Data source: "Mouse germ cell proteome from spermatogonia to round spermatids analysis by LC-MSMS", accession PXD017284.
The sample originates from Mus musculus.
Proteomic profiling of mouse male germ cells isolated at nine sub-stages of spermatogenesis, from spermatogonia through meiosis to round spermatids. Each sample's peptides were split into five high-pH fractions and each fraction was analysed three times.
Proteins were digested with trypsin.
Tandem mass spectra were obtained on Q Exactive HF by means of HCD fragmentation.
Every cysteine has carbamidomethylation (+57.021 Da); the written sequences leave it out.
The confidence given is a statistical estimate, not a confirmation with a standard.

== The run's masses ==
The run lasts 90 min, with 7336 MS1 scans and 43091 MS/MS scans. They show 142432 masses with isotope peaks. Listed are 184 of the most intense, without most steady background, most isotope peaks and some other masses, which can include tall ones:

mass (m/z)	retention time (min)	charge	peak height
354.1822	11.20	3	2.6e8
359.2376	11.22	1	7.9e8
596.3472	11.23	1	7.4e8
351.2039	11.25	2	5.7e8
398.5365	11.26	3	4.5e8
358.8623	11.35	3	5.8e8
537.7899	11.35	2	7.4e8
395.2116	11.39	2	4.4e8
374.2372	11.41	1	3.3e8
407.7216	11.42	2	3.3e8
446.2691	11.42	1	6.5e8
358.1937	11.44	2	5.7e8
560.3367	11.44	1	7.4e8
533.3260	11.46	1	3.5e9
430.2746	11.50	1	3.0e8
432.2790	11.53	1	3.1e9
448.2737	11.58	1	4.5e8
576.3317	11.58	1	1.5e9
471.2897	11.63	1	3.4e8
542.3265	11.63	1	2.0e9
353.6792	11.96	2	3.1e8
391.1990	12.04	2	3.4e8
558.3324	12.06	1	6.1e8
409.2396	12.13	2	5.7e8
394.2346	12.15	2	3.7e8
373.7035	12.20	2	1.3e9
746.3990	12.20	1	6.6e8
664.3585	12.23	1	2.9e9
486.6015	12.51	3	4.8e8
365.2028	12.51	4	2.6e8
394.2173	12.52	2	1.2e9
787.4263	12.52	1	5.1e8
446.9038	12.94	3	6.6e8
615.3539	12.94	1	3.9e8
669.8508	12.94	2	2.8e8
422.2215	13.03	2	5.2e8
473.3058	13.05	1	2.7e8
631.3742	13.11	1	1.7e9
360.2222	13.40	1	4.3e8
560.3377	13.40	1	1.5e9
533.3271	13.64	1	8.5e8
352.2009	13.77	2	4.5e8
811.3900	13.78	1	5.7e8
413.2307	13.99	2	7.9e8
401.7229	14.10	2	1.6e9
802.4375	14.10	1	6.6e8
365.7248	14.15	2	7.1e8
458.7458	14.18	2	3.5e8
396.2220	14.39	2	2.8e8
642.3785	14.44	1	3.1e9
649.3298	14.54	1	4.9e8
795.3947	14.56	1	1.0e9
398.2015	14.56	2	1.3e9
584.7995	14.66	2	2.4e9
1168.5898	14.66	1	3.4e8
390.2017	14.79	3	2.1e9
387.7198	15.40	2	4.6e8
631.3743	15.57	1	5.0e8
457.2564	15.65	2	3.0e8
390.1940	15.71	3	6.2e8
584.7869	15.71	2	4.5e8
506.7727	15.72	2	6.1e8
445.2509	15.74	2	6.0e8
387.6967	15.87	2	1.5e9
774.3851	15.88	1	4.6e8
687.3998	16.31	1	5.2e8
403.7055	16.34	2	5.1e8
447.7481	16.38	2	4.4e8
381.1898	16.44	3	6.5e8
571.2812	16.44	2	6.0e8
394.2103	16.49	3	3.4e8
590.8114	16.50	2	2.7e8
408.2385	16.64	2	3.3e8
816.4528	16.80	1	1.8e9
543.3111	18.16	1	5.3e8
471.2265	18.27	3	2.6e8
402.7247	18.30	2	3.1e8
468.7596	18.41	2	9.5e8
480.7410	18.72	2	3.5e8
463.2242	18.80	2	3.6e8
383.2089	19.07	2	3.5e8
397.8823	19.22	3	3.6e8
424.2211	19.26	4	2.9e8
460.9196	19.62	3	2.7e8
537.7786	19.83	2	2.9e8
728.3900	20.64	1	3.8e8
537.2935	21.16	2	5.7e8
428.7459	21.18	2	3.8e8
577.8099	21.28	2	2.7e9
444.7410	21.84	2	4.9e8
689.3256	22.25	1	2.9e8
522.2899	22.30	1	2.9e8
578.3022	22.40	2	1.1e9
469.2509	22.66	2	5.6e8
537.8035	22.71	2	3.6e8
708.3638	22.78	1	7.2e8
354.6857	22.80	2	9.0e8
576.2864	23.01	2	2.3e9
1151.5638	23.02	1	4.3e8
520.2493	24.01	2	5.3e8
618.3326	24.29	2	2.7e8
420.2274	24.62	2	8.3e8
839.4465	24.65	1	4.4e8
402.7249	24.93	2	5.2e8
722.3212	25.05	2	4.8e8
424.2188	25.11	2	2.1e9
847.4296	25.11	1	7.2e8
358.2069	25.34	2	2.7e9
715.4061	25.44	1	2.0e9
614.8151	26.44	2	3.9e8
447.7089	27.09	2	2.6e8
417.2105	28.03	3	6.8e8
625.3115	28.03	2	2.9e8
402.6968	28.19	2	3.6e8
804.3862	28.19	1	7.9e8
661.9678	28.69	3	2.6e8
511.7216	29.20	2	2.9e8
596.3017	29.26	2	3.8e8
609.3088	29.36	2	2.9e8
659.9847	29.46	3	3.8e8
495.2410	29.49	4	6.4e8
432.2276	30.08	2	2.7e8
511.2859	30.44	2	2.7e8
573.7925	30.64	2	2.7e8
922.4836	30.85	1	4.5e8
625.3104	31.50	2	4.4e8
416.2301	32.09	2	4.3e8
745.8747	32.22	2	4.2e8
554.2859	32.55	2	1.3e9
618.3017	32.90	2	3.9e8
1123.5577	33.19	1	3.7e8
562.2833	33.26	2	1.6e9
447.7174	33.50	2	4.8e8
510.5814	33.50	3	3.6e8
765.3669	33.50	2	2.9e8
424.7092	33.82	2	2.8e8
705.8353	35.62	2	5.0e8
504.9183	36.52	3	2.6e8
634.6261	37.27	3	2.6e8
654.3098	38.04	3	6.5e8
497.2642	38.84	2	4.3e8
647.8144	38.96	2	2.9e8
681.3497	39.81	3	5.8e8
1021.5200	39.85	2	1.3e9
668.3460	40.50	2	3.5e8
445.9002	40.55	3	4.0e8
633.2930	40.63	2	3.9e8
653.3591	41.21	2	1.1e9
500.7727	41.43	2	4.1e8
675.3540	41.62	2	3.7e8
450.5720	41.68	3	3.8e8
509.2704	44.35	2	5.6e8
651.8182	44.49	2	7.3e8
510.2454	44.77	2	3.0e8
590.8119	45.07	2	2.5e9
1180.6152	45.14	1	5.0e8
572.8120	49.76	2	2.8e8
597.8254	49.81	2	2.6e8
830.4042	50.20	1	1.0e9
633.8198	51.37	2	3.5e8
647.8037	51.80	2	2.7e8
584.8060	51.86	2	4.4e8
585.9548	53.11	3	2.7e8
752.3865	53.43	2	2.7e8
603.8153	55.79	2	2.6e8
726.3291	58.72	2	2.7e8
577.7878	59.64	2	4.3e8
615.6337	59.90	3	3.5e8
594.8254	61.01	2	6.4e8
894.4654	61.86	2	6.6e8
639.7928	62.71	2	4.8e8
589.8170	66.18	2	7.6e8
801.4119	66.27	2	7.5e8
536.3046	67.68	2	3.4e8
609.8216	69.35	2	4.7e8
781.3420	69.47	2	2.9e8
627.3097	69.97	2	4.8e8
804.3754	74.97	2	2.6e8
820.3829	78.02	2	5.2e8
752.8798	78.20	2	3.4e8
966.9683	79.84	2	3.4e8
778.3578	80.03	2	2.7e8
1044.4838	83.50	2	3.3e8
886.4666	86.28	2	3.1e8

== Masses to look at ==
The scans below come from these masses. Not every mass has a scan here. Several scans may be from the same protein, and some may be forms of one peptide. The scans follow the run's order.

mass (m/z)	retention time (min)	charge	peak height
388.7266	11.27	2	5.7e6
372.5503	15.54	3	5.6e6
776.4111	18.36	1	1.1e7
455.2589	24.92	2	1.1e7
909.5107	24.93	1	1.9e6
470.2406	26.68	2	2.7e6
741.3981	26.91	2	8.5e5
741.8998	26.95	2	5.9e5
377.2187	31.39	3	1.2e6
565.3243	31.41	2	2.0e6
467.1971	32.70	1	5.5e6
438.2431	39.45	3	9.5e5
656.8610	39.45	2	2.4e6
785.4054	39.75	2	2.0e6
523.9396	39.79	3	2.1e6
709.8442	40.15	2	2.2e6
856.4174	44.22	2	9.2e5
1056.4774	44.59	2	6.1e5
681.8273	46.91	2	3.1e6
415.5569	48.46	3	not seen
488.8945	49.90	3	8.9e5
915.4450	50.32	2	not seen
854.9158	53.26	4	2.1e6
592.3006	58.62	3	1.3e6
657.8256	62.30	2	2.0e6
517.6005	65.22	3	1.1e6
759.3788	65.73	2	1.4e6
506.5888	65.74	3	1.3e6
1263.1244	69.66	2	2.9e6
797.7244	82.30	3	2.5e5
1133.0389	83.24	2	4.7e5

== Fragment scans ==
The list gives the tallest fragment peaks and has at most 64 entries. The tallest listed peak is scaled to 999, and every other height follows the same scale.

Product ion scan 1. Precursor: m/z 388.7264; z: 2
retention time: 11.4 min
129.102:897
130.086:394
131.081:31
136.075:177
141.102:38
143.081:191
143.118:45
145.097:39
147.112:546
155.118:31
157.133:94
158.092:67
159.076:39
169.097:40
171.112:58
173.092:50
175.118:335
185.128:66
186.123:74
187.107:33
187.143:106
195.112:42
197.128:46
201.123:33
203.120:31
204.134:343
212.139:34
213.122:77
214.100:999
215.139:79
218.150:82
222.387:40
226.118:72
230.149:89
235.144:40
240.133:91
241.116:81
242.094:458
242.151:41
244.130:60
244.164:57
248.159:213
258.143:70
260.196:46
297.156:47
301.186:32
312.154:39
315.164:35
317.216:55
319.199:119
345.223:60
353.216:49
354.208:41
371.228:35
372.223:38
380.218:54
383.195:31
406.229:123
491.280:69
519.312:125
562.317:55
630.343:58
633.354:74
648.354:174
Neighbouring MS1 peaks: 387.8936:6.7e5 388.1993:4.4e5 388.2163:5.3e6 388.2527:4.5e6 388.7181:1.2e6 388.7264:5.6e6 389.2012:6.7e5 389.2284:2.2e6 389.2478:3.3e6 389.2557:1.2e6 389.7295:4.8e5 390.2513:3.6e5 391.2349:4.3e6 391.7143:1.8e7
Possible identities:
1) KELSATK (confidence 0.99)
Assignments:
y1 147.112
y2 248.159
y3 319.199
y4 406.229
y5 519.312
y6 648.354
b2 258.143
b3 371.228
b6 630.343
y1-H2O 129.102
y1-NH3 130.086
y3-H2O 301.186
b2-H2O 240.133
b2-NH3 241.116
b3-H2O 353.216
a2 230.149
parent-NH3²⁺ 380.218

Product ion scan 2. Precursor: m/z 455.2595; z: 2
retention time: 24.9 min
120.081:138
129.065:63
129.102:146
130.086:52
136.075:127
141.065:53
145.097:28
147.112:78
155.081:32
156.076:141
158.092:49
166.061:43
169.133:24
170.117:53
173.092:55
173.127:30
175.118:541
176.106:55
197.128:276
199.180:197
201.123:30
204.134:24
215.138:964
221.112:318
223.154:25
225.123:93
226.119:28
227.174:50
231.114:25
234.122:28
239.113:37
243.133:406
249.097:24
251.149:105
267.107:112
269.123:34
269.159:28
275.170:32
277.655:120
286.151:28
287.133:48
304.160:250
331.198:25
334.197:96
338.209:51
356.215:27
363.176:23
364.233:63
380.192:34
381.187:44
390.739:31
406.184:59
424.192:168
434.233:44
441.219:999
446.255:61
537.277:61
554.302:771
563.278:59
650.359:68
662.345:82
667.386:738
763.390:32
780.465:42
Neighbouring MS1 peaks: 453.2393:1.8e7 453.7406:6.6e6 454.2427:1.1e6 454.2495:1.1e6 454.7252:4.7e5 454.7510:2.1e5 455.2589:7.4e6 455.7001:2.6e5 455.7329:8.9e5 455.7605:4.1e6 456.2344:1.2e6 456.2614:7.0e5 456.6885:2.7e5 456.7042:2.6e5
Possible identities:
1) ELLIHER (confidence 0.99)
Assignments:
y1 175.118
y2 304.160
y3 441.219
y4 554.302
y4²⁺ 277.655
y5 667.386
y5²⁺ 334.197
y6 780.465
y6²⁺ 390.739
b2 243.133
b3 356.215
y1-NH3 158.092
y2-H2O 286.151
y2-NH3 287.133
y3-NH3 424.192
y4-NH3 537.277
y5-NH3 650.359
b2-H2O 225.123
b3-H2O 338.209
a2 215.138
parent-H2O²⁺ 446.255
internal LL-CO 199.180
internal IH-CO 223.154
internal LL 227.174
internal HE-CO 239.113
internal HE-H2O 249.097
internal IH 251.149
internal HE 267.107
internal LIH 364.233
internal IHE 380.192

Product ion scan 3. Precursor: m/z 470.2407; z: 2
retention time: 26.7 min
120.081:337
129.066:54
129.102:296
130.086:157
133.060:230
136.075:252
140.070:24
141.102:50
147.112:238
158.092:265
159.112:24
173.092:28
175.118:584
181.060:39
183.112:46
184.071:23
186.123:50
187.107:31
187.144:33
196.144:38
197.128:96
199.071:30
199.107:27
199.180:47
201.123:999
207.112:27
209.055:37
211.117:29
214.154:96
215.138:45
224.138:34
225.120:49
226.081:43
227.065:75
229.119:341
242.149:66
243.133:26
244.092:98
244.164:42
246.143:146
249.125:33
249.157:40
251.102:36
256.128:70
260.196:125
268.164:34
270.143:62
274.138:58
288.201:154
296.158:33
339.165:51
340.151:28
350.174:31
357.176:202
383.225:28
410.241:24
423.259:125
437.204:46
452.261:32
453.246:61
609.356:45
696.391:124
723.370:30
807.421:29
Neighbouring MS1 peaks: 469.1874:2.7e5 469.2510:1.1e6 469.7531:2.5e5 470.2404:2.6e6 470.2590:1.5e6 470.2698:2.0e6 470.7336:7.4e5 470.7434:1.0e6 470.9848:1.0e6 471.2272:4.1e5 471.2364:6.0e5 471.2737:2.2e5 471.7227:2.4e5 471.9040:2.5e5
Possible identities:
1) DQSSVYLK (confidence 0.99)
Assignments:
y1 147.112
y2 260.196
y3 423.259
y5 609.356
y6 696.391
b2 244.092
y1-H2O 129.102
y1-NH3 130.086
y7-NH3 807.421
b2-H2O 226.081
b2-NH3 227.065
imm Y 136.075

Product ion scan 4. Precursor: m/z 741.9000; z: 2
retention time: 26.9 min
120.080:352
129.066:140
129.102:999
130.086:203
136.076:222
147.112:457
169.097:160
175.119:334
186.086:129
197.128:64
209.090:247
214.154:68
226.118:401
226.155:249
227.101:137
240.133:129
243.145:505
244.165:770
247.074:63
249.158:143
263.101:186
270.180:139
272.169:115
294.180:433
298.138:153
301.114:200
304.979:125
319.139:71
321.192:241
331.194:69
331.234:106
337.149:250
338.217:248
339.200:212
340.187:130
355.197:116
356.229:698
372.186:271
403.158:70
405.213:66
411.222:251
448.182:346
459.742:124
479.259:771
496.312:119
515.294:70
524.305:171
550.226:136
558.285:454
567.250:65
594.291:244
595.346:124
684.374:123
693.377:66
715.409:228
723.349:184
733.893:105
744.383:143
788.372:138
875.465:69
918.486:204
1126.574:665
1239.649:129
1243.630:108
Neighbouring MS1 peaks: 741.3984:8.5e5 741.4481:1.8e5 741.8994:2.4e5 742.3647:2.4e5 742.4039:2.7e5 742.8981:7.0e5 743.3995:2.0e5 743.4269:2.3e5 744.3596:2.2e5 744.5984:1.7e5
Possible identities:
1) NKLPAAVTEPEANK picked at isotope +1 (confidence 0.99)
Assignments:
y1 147.112
y5 558.285
y7 788.372
y11 1126.574
y12 1239.649
y13²⁺ 684.374
b2 243.145
b3 356.229
b6 595.346
y1-H2O 129.102
y1-NH3 130.086
b2-NH3 226.118
b3-H2O 338.217
b3-NH3 339.200
internal PAA 240.133
internal PEA 298.138

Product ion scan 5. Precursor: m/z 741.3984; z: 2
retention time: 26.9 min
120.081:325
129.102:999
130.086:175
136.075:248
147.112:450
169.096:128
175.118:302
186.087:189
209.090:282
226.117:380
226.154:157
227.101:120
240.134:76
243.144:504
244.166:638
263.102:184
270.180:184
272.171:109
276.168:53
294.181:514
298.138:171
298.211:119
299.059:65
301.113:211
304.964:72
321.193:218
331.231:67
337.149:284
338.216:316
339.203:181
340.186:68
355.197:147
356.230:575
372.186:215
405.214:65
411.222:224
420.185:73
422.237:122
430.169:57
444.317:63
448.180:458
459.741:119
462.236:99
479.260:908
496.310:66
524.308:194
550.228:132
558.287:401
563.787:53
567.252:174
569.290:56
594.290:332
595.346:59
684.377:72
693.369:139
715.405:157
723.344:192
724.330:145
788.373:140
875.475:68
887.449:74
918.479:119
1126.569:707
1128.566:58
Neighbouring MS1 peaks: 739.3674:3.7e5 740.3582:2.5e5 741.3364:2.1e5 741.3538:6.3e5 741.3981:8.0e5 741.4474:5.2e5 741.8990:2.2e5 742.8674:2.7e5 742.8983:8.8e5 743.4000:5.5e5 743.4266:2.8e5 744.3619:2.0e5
Possible identities:
1) NKLPAAVTEPEANK (confidence 0.99)
Assignments:
y1 147.112
y5 558.287
y7 788.373
y8 887.449
y11 1126.569
y11²⁺ 563.787
y13²⁺ 684.377
b2 243.144
b3 356.230
b6 595.346
y1-H2O 129.102
y1-NH3 130.086
b2-NH3 226.117
b3-H2O 338.216
b3-NH3 339.203
internal PAA 240.134
internal PEA 298.138
internal PAAVTE 569.290

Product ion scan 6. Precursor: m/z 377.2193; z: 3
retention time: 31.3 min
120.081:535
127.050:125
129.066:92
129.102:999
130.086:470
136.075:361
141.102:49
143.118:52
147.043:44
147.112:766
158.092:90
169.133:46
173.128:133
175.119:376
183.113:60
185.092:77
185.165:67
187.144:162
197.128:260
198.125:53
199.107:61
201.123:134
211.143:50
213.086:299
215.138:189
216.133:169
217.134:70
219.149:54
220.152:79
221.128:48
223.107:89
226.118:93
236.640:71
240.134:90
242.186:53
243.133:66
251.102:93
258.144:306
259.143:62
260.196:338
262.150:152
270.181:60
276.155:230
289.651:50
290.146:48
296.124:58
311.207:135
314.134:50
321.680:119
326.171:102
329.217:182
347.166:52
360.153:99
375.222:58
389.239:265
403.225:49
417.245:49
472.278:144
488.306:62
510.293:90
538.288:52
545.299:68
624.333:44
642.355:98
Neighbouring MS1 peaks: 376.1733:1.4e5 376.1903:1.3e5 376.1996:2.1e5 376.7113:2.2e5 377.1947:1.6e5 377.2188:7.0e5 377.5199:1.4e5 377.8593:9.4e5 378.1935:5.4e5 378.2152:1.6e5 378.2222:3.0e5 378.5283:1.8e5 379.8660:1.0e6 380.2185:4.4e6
Possible identities:
1) SKLPDTVLEK (confidence 0.99)
Assignments:
y1 147.112
y2 276.155
y3 389.239
y4 488.306
b2 216.133
b3 329.217
y1-H2O 129.102
y1-NH3 130.086
y2-H2O 258.144
b2-H2O 198.125
b2-NH3 199.107
b3-H2O 311.207
b6-H2O 624.333
internal PDT-H2O 296.124
internal PDT 314.134
internal LPD 326.171

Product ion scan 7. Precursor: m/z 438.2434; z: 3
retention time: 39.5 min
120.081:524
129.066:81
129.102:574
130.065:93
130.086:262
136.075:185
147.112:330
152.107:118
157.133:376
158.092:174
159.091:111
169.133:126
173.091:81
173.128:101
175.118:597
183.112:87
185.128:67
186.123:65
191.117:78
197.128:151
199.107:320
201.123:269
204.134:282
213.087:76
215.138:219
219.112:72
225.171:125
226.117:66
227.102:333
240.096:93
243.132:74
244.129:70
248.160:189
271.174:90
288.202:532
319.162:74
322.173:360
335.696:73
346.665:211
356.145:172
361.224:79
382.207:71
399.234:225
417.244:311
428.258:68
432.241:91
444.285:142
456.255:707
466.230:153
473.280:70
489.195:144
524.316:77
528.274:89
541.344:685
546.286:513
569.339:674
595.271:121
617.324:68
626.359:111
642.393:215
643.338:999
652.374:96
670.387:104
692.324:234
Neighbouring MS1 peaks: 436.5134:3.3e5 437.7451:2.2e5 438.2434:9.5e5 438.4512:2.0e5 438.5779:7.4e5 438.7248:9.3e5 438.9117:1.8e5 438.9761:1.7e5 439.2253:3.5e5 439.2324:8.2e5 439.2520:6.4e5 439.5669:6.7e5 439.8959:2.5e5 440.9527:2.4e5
Possible identities:
1) RIEGLTPEEIR (confidence 0.99)
Assignments:
y1 175.118
y2 288.202
y3 417.244
y4 546.286
y5 643.338
y5²⁺ 322.173
b3 399.234
b4 456.255
b5 569.339
b6 670.387
b6²⁺ 335.696
y1-NH3 158.092
y2-NH3 271.174
y4-H2O 528.274
b3-NH3 382.207
b3-H2O²⁺ 191.117
b6-H2O 652.374
a4 428.258
a5 541.344
a6 642.393
parent-H2O³⁺ 432.241
internal LT-H2O 197.128
internal TP 199.107
internal LT 215.138
internal PE 227.102
internal IE 243.132
internal PEE 356.145

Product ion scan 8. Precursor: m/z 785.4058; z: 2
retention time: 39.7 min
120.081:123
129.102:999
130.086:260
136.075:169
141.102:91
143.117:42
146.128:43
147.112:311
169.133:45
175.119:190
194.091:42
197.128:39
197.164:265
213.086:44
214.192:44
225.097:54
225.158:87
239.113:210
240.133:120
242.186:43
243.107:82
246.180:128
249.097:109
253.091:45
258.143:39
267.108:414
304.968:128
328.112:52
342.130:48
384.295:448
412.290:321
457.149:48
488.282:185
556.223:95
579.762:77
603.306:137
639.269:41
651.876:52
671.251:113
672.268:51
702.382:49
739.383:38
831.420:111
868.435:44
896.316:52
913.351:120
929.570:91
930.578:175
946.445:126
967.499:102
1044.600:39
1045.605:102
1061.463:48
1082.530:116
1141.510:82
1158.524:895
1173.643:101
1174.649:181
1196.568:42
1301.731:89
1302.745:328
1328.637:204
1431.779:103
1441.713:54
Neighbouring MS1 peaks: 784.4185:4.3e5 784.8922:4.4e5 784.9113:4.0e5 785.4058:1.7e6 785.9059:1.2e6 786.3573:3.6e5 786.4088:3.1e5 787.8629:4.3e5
Possible identities:
1) KLGLPDDEVDNQVK (confidence 0.99)
Assignments:
y1 147.112
y2 246.180
y4 488.282
y5 603.306
y6 702.382
y7 831.420
y8 946.445
y9 1061.463
y10 1158.524
y10²⁺ 579.762
y12 1328.637
y13 1441.713
b2 242.186
b4 412.290
b8 868.435
b9 967.499
b10 1082.530
b11 1196.568
y1-H2O 129.102
y1-NH3 130.086
y10-NH3 1141.510
b2-NH3 225.158
a2 214.192
a4 384.295
internal PDD 328.112
internal PDDEV 556.223
internal PDDEVD 671.251
Likely co-fragmented peptide: HEKEDGAISTIVLR (2+, m/z 784.42): y1 175.119, b2 267.108, b5 639.269, y9 929.570, y10 1044.600, y11 1173.643, y12 1301.731

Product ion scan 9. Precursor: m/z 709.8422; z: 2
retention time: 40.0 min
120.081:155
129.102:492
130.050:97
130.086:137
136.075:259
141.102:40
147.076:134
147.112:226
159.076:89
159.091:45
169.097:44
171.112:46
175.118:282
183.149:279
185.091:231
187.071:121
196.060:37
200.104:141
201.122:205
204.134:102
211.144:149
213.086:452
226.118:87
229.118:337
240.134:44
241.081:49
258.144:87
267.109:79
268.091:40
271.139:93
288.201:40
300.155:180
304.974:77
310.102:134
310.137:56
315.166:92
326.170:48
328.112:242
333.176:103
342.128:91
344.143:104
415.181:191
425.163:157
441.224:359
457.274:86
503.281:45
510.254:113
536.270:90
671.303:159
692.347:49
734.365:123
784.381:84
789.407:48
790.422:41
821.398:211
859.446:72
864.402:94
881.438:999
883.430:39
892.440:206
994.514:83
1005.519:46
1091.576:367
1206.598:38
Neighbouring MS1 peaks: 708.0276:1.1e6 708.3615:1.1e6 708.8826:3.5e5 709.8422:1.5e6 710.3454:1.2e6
Possible identities:
1) DPDPLPLNHNMR (confidence 0.99)
Assignments:
y1 175.118
y5 671.303
y6 784.381
y7 881.438
y7²⁺ 441.224
y8 994.514
y9 1091.576
y10 1206.598
b2 213.086
b3 328.112
b4 425.163
y7-NH3 864.402
b3-H2O 310.102
a2 185.091
internal PDP 310.137
internal DPL 326.170

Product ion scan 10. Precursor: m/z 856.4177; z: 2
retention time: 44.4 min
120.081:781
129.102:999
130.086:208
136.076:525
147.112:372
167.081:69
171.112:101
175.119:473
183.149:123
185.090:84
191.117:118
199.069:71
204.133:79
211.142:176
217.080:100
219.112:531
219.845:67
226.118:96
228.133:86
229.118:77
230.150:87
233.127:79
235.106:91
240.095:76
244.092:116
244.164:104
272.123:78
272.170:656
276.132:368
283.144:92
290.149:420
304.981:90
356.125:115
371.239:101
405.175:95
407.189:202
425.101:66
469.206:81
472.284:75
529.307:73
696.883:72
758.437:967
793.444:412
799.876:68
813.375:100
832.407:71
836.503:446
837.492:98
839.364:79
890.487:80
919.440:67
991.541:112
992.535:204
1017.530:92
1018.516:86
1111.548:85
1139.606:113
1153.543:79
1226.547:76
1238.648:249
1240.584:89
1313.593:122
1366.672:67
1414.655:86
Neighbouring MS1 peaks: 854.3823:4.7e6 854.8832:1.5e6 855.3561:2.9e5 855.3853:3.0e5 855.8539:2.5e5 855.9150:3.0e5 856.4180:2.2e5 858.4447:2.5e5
Possible identities:
1) LPSTSDDCPPIGTPVR (confidence 0.99)
Assignments:
y1 175.119
y3 371.239
y4 472.284
y5 529.307
y8 836.503
y10 1111.548
y12 1313.593
y13 1414.655
y15²⁺ 799.876
b2 211.142
a2 183.149

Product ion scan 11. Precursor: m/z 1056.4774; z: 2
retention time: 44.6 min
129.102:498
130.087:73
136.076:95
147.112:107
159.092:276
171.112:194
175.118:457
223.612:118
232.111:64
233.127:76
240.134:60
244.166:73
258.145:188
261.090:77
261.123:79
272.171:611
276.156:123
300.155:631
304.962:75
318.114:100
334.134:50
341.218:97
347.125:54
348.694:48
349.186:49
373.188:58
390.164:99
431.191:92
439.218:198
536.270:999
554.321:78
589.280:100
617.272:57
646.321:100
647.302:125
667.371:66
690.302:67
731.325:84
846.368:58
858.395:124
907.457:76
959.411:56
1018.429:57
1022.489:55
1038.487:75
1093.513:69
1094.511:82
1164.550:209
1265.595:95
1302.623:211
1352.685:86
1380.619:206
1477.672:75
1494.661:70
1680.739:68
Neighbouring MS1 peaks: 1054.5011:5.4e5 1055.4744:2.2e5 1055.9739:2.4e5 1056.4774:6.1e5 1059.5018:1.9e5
Possible identities: unassigned

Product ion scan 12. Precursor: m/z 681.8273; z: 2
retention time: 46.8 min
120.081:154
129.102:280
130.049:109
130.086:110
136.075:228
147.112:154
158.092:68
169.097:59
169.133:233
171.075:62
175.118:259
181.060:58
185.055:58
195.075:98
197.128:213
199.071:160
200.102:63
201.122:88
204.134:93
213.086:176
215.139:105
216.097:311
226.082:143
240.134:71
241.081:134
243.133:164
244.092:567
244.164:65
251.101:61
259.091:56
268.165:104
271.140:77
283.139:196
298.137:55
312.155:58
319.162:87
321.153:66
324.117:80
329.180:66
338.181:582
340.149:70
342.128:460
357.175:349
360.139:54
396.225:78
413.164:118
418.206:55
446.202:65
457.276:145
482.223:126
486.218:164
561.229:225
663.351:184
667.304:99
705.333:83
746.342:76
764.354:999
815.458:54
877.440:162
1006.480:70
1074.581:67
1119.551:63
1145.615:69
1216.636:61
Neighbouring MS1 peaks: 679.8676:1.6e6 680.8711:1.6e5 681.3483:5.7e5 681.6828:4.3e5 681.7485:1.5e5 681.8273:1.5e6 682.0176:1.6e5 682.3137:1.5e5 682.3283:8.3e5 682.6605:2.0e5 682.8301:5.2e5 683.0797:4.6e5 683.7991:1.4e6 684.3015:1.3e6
Possible identities:
1) NELEIPGQYDGK (confidence 0.99)
Assignments:
y1 147.112
y2 204.134
y3 319.162
y4 482.223
y6 667.304
y7 764.354
y8 877.440
y9 1006.480
b2 244.092
b3 357.175
b4 486.218
y1-H2O 129.102
y1-NH3 130.086
y7-H2O 746.342
b2-H2O 226.082
b3-NH3 340.149
a2 216.097
a3 329.180
internal EL-CO 215.139
internal EL 243.133
internal IPG 268.165
internal PGQ 283.139
internal IPGQ 396.225
internal PGQY 446.202
internal PGQYD 561.229
imm Y 136.075

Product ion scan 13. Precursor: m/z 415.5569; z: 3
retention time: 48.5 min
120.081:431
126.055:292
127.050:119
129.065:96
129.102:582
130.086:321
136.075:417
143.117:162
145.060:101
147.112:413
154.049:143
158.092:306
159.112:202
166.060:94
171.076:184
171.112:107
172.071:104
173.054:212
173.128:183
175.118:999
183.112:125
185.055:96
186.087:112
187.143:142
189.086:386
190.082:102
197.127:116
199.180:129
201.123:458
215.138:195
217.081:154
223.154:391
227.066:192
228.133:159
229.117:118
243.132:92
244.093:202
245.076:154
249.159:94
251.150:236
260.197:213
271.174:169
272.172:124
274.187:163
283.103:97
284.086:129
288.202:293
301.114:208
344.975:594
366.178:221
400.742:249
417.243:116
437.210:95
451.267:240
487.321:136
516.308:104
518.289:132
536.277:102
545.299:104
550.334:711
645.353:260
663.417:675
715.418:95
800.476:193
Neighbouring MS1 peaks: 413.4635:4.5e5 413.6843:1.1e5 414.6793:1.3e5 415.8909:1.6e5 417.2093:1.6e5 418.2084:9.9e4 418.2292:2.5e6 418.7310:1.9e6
Possible identities:
1) SEDIHIVYIR (confidence 0.99)
Assignments:
y1 175.118
y2 288.202
y3 451.267
y4 550.334
y5 663.417
y6 800.476
y6²⁺ 400.742
b2 217.081
y1-NH3 158.092
y2-NH3 271.174
a2 189.086
internal DIH 366.178
imm Y 136.075

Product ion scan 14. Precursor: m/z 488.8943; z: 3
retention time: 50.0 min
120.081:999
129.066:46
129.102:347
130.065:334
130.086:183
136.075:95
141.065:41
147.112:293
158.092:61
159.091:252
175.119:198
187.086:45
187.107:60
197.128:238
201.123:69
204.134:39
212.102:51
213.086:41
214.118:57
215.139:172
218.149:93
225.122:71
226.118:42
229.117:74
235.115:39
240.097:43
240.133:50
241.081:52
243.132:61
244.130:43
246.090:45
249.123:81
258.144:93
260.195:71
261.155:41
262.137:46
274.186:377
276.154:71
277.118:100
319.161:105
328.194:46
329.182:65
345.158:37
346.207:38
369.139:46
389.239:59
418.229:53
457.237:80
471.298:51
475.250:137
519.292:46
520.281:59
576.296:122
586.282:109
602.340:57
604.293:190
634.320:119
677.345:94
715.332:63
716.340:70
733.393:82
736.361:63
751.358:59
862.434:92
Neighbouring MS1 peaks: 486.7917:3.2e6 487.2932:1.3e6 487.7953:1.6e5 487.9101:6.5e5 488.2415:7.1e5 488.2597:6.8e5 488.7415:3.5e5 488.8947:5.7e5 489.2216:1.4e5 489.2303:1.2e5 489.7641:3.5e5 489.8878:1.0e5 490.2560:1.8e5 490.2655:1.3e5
Possible identities:
1) KDGDWWTGTVGDK (confidence 0.98)
Assignments:
y1 147.112
y2 262.137
y3 319.161
y4 418.229
y6 576.296
y7 677.345
b2 244.130
y1-H2O 129.102
y1-NH3 130.086
b2-H2O 226.118
imm W 159.091

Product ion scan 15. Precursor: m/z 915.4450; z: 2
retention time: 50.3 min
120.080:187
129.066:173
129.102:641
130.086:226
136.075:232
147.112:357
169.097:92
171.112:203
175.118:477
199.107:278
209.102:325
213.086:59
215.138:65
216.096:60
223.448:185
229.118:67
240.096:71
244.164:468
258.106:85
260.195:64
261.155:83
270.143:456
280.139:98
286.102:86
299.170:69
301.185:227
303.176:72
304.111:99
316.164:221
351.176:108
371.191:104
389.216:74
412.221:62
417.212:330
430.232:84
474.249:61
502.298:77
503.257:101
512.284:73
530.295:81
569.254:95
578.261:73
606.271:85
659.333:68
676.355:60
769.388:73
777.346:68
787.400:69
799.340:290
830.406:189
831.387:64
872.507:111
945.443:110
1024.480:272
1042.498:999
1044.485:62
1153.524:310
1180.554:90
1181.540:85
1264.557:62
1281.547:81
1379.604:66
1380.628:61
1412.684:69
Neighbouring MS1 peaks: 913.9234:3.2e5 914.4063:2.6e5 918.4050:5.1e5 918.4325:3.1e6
Possible identities:
1) TPAFLEQPPASTDTEPK picked at isotope +1 (confidence 0.99)
Assignments:
y1 147.112
y2 244.164
y4 474.249
y9 945.443
y10 1042.498
y13 1412.684
b2 199.107
b3 270.143
b4 417.212
b5 530.295
b6 659.333
b7 787.400
y1-H2O 129.102
y1-NH3 130.086
y10-H2O 1024.480
y11-NH3 1153.524
b5-H2O 512.284
b7-H2O 769.388
a2 171.112
a4 389.216
a5 502.298
internal PA 169.097
internal EQ-H2O 240.096
internal EQ 258.106
internal STD-H2O 286.102
internal STD 304.111
internal PAF 316.164
internal LEQ 371.191
internal PPASTD 569.254
imm F 120.080

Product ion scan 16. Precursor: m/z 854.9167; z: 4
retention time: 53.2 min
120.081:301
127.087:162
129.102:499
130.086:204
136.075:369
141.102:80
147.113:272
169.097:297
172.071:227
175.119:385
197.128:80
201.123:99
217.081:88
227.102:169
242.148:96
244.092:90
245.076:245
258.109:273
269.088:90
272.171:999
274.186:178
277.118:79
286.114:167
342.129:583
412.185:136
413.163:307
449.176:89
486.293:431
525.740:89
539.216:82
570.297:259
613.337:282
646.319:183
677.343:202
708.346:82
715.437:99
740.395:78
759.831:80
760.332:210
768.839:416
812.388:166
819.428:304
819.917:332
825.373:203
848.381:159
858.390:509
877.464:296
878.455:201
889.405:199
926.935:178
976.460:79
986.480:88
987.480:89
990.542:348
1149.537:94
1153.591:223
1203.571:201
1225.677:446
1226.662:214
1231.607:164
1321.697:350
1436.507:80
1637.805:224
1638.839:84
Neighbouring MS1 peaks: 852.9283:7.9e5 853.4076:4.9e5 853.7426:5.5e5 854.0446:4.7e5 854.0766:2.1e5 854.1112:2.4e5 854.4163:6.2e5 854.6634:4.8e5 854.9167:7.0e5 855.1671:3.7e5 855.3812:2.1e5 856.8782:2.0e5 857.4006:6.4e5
Possible identities:
1) ESVHMTVHELGSDNLQPEDAPAQDVTKPLEK picked at isotope +2 (confidence 0.90)
Assignments:
y1 147.113
y4 486.293
y6 715.437
y7³⁺ 272.171
y11 1225.677
y11²⁺ 613.337
y15²⁺ 819.428
b2 217.081
b9²⁺ 525.740
b14²⁺ 768.839
b15²⁺ 825.373
b16²⁺ 889.405
y1-H2O 129.102
y1-NH3 130.086
b14-H2O²⁺ 759.831
b14-NH3²⁺ 760.332
internal PED 342.129
internal PEDA 413.163

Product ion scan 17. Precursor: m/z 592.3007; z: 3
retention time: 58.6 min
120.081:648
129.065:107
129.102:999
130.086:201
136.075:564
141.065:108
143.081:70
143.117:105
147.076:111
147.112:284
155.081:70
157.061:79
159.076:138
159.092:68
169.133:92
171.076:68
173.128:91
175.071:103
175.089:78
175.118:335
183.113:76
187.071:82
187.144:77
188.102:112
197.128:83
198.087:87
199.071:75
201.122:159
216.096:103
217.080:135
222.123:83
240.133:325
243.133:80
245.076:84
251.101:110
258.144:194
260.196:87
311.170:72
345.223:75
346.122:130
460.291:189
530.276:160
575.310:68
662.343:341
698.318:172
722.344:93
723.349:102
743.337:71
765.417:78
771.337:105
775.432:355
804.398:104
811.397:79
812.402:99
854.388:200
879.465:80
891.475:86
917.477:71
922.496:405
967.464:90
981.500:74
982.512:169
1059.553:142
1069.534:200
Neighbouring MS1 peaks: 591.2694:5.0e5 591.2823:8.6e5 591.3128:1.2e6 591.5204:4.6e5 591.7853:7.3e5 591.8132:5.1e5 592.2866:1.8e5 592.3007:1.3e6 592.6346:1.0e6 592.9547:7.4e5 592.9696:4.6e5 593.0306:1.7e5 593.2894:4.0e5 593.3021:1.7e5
Possible identities:
1) EKTDEIHFLSDTLAR (confidence 0.99)
Assignments:
y1 175.118
y4 460.291
y5 575.310
y6 662.343
y7 775.432
y8 922.496
y9 1059.553
y9²⁺ 530.276
b2 258.144
b2-H2O 240.133
internal TDE 346.122
imm F 120.081

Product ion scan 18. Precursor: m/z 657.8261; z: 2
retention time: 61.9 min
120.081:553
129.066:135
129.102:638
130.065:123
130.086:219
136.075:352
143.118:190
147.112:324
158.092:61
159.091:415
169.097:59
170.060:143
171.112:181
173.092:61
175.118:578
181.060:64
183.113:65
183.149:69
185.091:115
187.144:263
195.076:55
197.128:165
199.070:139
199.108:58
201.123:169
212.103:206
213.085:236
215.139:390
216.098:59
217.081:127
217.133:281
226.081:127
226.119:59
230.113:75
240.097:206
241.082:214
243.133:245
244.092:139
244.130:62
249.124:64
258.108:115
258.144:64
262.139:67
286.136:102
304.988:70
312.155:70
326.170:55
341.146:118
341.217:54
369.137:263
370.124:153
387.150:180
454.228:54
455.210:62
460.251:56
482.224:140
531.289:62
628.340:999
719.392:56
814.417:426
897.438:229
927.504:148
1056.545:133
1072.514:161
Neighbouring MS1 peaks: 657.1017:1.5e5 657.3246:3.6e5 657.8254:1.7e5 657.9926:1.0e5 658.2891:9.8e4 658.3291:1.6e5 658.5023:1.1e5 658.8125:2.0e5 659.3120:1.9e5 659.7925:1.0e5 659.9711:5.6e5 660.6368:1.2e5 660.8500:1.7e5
Possible identities:
1) QEEIWPALGDR picked at isotope +1 (confidence 0.99)
Assignments:
y1 175.118
y4 460.251
y5 531.289
y6 628.340
y7 814.417
y8 927.504
y9 1056.545
b2 258.108
b3 387.150
y1-NH3 158.092
b2-H2O 240.097
b2-NH3 241.082
b3-H2O 369.137
b3-NH3 370.124
b4-H2O 482.224
a2 230.113
internal PALGD 454.228
imm W 159.091

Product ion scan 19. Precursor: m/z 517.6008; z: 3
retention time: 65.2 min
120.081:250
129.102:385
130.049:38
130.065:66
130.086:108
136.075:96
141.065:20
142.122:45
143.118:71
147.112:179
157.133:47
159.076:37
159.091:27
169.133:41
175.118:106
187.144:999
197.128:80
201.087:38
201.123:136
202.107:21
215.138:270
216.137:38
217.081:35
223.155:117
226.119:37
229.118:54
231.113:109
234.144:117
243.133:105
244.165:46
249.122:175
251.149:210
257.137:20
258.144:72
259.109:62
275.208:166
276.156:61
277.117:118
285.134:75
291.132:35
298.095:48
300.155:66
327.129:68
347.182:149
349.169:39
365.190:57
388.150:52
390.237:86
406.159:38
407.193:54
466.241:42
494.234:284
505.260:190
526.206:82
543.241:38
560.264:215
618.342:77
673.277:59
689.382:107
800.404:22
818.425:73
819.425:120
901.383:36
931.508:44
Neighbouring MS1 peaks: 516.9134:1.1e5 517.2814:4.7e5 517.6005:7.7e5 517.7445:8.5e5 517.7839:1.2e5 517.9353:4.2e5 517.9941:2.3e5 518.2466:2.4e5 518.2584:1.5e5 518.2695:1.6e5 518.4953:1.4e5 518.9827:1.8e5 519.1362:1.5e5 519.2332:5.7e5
Possible identities:
1) TLEFELEALN(deam)DKK (confidence 0.99)
Assignments:
y1 147.112
y2 275.208
y3 390.237
y4 505.260
y5 618.342
y6 689.382
y7 818.425
y8 931.508
b2 215.138
y1-H2O 129.102
y1-NH3 130.086
b2-H2O 197.128
a2 187.144
internal ALN(deam) 300.155
internal EFE-H2O 388.150
internal EFE 406.159
imm F 120.081

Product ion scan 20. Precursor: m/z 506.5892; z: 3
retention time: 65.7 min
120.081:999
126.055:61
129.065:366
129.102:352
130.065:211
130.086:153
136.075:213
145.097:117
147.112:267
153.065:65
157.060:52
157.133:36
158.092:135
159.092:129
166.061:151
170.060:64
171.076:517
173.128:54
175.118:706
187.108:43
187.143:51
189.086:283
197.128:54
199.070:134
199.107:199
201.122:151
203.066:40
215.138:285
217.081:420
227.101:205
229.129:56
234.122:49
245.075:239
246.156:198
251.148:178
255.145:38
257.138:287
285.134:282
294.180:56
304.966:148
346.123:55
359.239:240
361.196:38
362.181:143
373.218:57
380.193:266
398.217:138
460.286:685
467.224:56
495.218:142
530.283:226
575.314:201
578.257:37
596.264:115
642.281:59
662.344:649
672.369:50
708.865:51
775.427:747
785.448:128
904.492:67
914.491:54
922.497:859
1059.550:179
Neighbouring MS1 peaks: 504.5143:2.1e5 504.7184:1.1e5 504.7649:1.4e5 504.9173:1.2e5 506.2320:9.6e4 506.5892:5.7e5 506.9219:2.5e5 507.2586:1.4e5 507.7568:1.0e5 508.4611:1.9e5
Relative to scan 17, the neutral mass is about 257.13 Da lighter. Shared peaks include scan 17's y1, y4, y5, y6, y7, y8, y9 and y9²⁺.
Possible identities:
1) TDEIHFLSDTLAR (confidence 0.99)
Assignments:
y1 175.118
y2 246.156
y3 359.239
y4 460.286
y5 575.314
y6 662.344
y7 775.427
y8 922.497
y9 1059.550
y9²⁺ 530.283
b2 217.081
b3 346.123
b5 596.264
y1-NH3 158.092
y2-NH3 229.129
y8-H2O 904.492
b2-H2O 199.070
b5-H2O 578.257
a2 189.086
internal LS-CO 173.128
internal TL-CO 187.143
internal TL-H2O 197.128
internal LS 201.122
internal SD 203.066
internal TL 215.138
internal DE 245.075
internal IH 251.148
internal HF-CO 257.138
internal HF 285.134
internal EIH-H2O 362.181
internal EIH 380.193
internal IHF 398.217
internal DEIH 495.218
imm F 120.081

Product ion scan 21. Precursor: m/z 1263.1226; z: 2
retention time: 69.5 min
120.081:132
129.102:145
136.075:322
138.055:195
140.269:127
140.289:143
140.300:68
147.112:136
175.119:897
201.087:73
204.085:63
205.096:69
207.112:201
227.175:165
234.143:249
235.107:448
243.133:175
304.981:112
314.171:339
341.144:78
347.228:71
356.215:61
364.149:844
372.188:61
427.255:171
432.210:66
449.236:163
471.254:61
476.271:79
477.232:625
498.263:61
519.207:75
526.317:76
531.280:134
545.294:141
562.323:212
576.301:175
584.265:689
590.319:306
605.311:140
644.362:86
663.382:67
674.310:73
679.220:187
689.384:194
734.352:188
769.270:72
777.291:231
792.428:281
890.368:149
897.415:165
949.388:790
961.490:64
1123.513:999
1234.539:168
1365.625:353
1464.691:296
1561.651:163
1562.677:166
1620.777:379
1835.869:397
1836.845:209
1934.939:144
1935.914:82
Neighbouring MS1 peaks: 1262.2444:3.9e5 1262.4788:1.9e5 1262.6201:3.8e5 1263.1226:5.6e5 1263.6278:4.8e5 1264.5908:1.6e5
Possible identities: no reliable match

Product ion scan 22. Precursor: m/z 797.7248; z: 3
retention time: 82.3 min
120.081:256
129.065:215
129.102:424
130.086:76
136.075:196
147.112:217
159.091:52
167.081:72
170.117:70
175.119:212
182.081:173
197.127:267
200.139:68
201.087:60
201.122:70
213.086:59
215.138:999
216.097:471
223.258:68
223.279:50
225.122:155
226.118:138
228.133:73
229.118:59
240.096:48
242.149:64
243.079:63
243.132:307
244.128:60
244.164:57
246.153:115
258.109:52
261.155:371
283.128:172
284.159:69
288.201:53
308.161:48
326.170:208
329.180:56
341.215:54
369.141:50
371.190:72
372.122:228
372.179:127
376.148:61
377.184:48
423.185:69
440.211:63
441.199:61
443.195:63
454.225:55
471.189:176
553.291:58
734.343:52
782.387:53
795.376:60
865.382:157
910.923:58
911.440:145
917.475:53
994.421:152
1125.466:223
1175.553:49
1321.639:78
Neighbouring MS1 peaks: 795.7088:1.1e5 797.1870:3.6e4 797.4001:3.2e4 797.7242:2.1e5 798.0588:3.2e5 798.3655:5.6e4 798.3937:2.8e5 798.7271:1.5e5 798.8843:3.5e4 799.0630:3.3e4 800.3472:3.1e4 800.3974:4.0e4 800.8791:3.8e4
Possible identities:
1) EITNLEEQLEQFREELENK (confidence 0.90)
Assignments:
y1 147.112
y2 261.155
y7 917.475
y10 1321.639
y14²⁺ 910.923
b2 243.132
y1-H2O 129.102
y1-NH3 130.086
y2-NH3 244.128
y6-H2O²⁺ 372.179
y9-NH3 1175.553
b2-H2O 225.122
b3-H2O 326.170
b4-H2O 440.211
b4-NH3 441.199
b5-H2O 553.291
a2 215.138
internal ITN 329.180
internal EQL 371.190
imm F 120.081

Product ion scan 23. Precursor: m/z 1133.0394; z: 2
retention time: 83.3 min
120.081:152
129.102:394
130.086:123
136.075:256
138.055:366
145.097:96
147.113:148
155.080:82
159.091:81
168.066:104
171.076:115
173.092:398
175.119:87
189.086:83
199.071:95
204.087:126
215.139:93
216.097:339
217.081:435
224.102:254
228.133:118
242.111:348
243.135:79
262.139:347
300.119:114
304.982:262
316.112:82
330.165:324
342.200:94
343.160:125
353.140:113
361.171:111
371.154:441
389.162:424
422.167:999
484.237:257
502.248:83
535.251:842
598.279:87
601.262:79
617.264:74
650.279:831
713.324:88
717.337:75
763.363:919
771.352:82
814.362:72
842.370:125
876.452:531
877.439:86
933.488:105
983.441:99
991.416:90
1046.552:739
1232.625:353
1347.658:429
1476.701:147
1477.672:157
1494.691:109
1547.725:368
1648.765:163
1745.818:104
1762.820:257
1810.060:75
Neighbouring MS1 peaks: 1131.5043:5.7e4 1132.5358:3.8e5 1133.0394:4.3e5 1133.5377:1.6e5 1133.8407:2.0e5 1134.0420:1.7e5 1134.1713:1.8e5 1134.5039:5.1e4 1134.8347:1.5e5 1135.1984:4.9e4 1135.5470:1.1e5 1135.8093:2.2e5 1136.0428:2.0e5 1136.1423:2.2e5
Possible identities:
1) ATSELNTAEDWGLILDICDK picked at isotope +1 (confidence 0.99)
Assignments:
y1 147.113
y2 262.139
y3 422.167
y4 535.251
y5 650.279
y6 763.363
y7 876.452
y9 1046.552
y10 1232.625
y11 1347.658
y12 1476.701
y13 1547.725
y14 1648.765
y15 1762.820
b2 173.092
b4 389.162
b5 502.248
b7 717.337
y1-H2O 129.102
y1-NH3 130.086
y15-NH3 1745.818
b2-H2O 155.080
b3-H2O 242.111
b4-H2O 371.154
b5-H2O 484.237
b6-H2O 598.279
b8-NH3 771.352
a2 145.097
a4 361.171
internal TS-H2O 171.076
internal TS 189.086
internal SE-H2O 199.071
internal EL-CO 215.139
internal NT 216.097
internal SE 217.081
internal LN 228.133
internal EL 243.135
internal AED 316.112
internal SEL 330.165
internal ILD 342.200
imm W 159.091

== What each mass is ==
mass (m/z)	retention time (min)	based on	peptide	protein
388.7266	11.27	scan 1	KELSATK	Htt
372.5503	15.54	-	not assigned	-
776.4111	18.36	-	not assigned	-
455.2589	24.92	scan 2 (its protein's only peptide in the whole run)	ELLIHER	Otulin (rests on one peptide)
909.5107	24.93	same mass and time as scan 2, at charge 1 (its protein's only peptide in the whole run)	ELLIHER	Otulin (rests on one peptide)
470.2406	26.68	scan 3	DQSSVYLK	Htt
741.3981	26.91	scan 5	NKLPAAVTEPEANK	Katna1
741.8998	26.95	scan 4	NKLPAAVTEPEANK picked at isotope +1	Katna1
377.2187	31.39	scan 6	SKLPDTVLEK	Prkdc
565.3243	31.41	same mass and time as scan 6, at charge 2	SKLPDTVLEK	Prkdc
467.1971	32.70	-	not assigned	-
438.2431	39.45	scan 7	RIEGLTPEEIR	Katna1
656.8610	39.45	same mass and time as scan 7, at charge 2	RIEGLTPEEIR	Katna1
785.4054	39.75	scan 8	KLGLPDDEVDNQVK	Prkdc
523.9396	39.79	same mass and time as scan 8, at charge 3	KLGLPDDEVDNQVK	Prkdc
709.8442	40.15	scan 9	DPDPLPLNHNMR	Med1
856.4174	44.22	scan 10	LPSTSDDCPPIGTPVR	Med1
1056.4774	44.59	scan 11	not assigned	-
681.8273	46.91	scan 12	NELEIPGQYDGK	Prkdc
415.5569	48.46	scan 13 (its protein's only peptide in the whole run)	SEDIHIVYIR	Vcpkmt (rests on one peptide)
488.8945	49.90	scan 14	KDGDWWTGTVGDK	Itsn1
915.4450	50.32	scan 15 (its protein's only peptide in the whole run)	TPAFLEQPPASTDTEPK picked at isotope +1	Snapc4 (rests on one peptide)
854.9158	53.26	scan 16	ESVHMTVHELGSDNLQPEDAPAQDVTKPLEK picked at isotope +2	Akap9
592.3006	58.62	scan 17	EKTDEIHFLSDTLAR	Akap9
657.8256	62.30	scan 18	QEEIWPALGDR picked at isotope +1	Htt
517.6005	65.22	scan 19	TLEFELEALN(deam)DKK	Itsn1
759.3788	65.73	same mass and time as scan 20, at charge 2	TDEIHFLSDTLAR	Akap9
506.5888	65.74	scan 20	TDEIHFLSDTLAR	Akap9
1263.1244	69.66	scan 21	not assigned	-
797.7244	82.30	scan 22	EITNLEEQLEQFREELENK	Akap9
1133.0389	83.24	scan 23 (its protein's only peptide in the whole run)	ATSELNTAEDWGLILDICDK picked at isotope +1	Stam (rests on one peptide)

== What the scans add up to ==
- Scans 1, 3 and 18: 3 peptides of Huntingtin (Htt, P42859). These scans cover residues 69-75, 936-943 and 1102-1112 of its 3119 residues.
- Scans 4, 5 and 7: 2 peptides of Katanin p60 ATPase-containing subunit A1 (Katna1, Q9WV86). These scans cover residues 168-181 and 436-446 of its 491 residues.
- Scans 6, 8 and 12: 3 peptides of DNA-dependent protein kinase catalytic subunit (Prkdc, P97313). These scans cover residues 164-173, 2704-2717 and 3697-3708 of its 4128 residues.
- Scans 9 and 10: 2 peptides of Mediator of RNA polymerase II transcription subunit 1 (Med1, Q925J9). These scans cover residues 351-362 and 793-808 of its 1575 residues.
- Scans 14 and 19: 2 peptides of Intersectin-1 (Itsn1, Q9Z0R4). These scans cover residues 476-488 and 1027-1039 of its 1714 residues.
- Scans 16, 17, 20 and 22: 4 peptides of A-kinase anchor protein 9 (Akap9, Q70FJ1). These scans cover residues 2164-2182, 2408-2438 and 3089-3103 of its 3797 residues.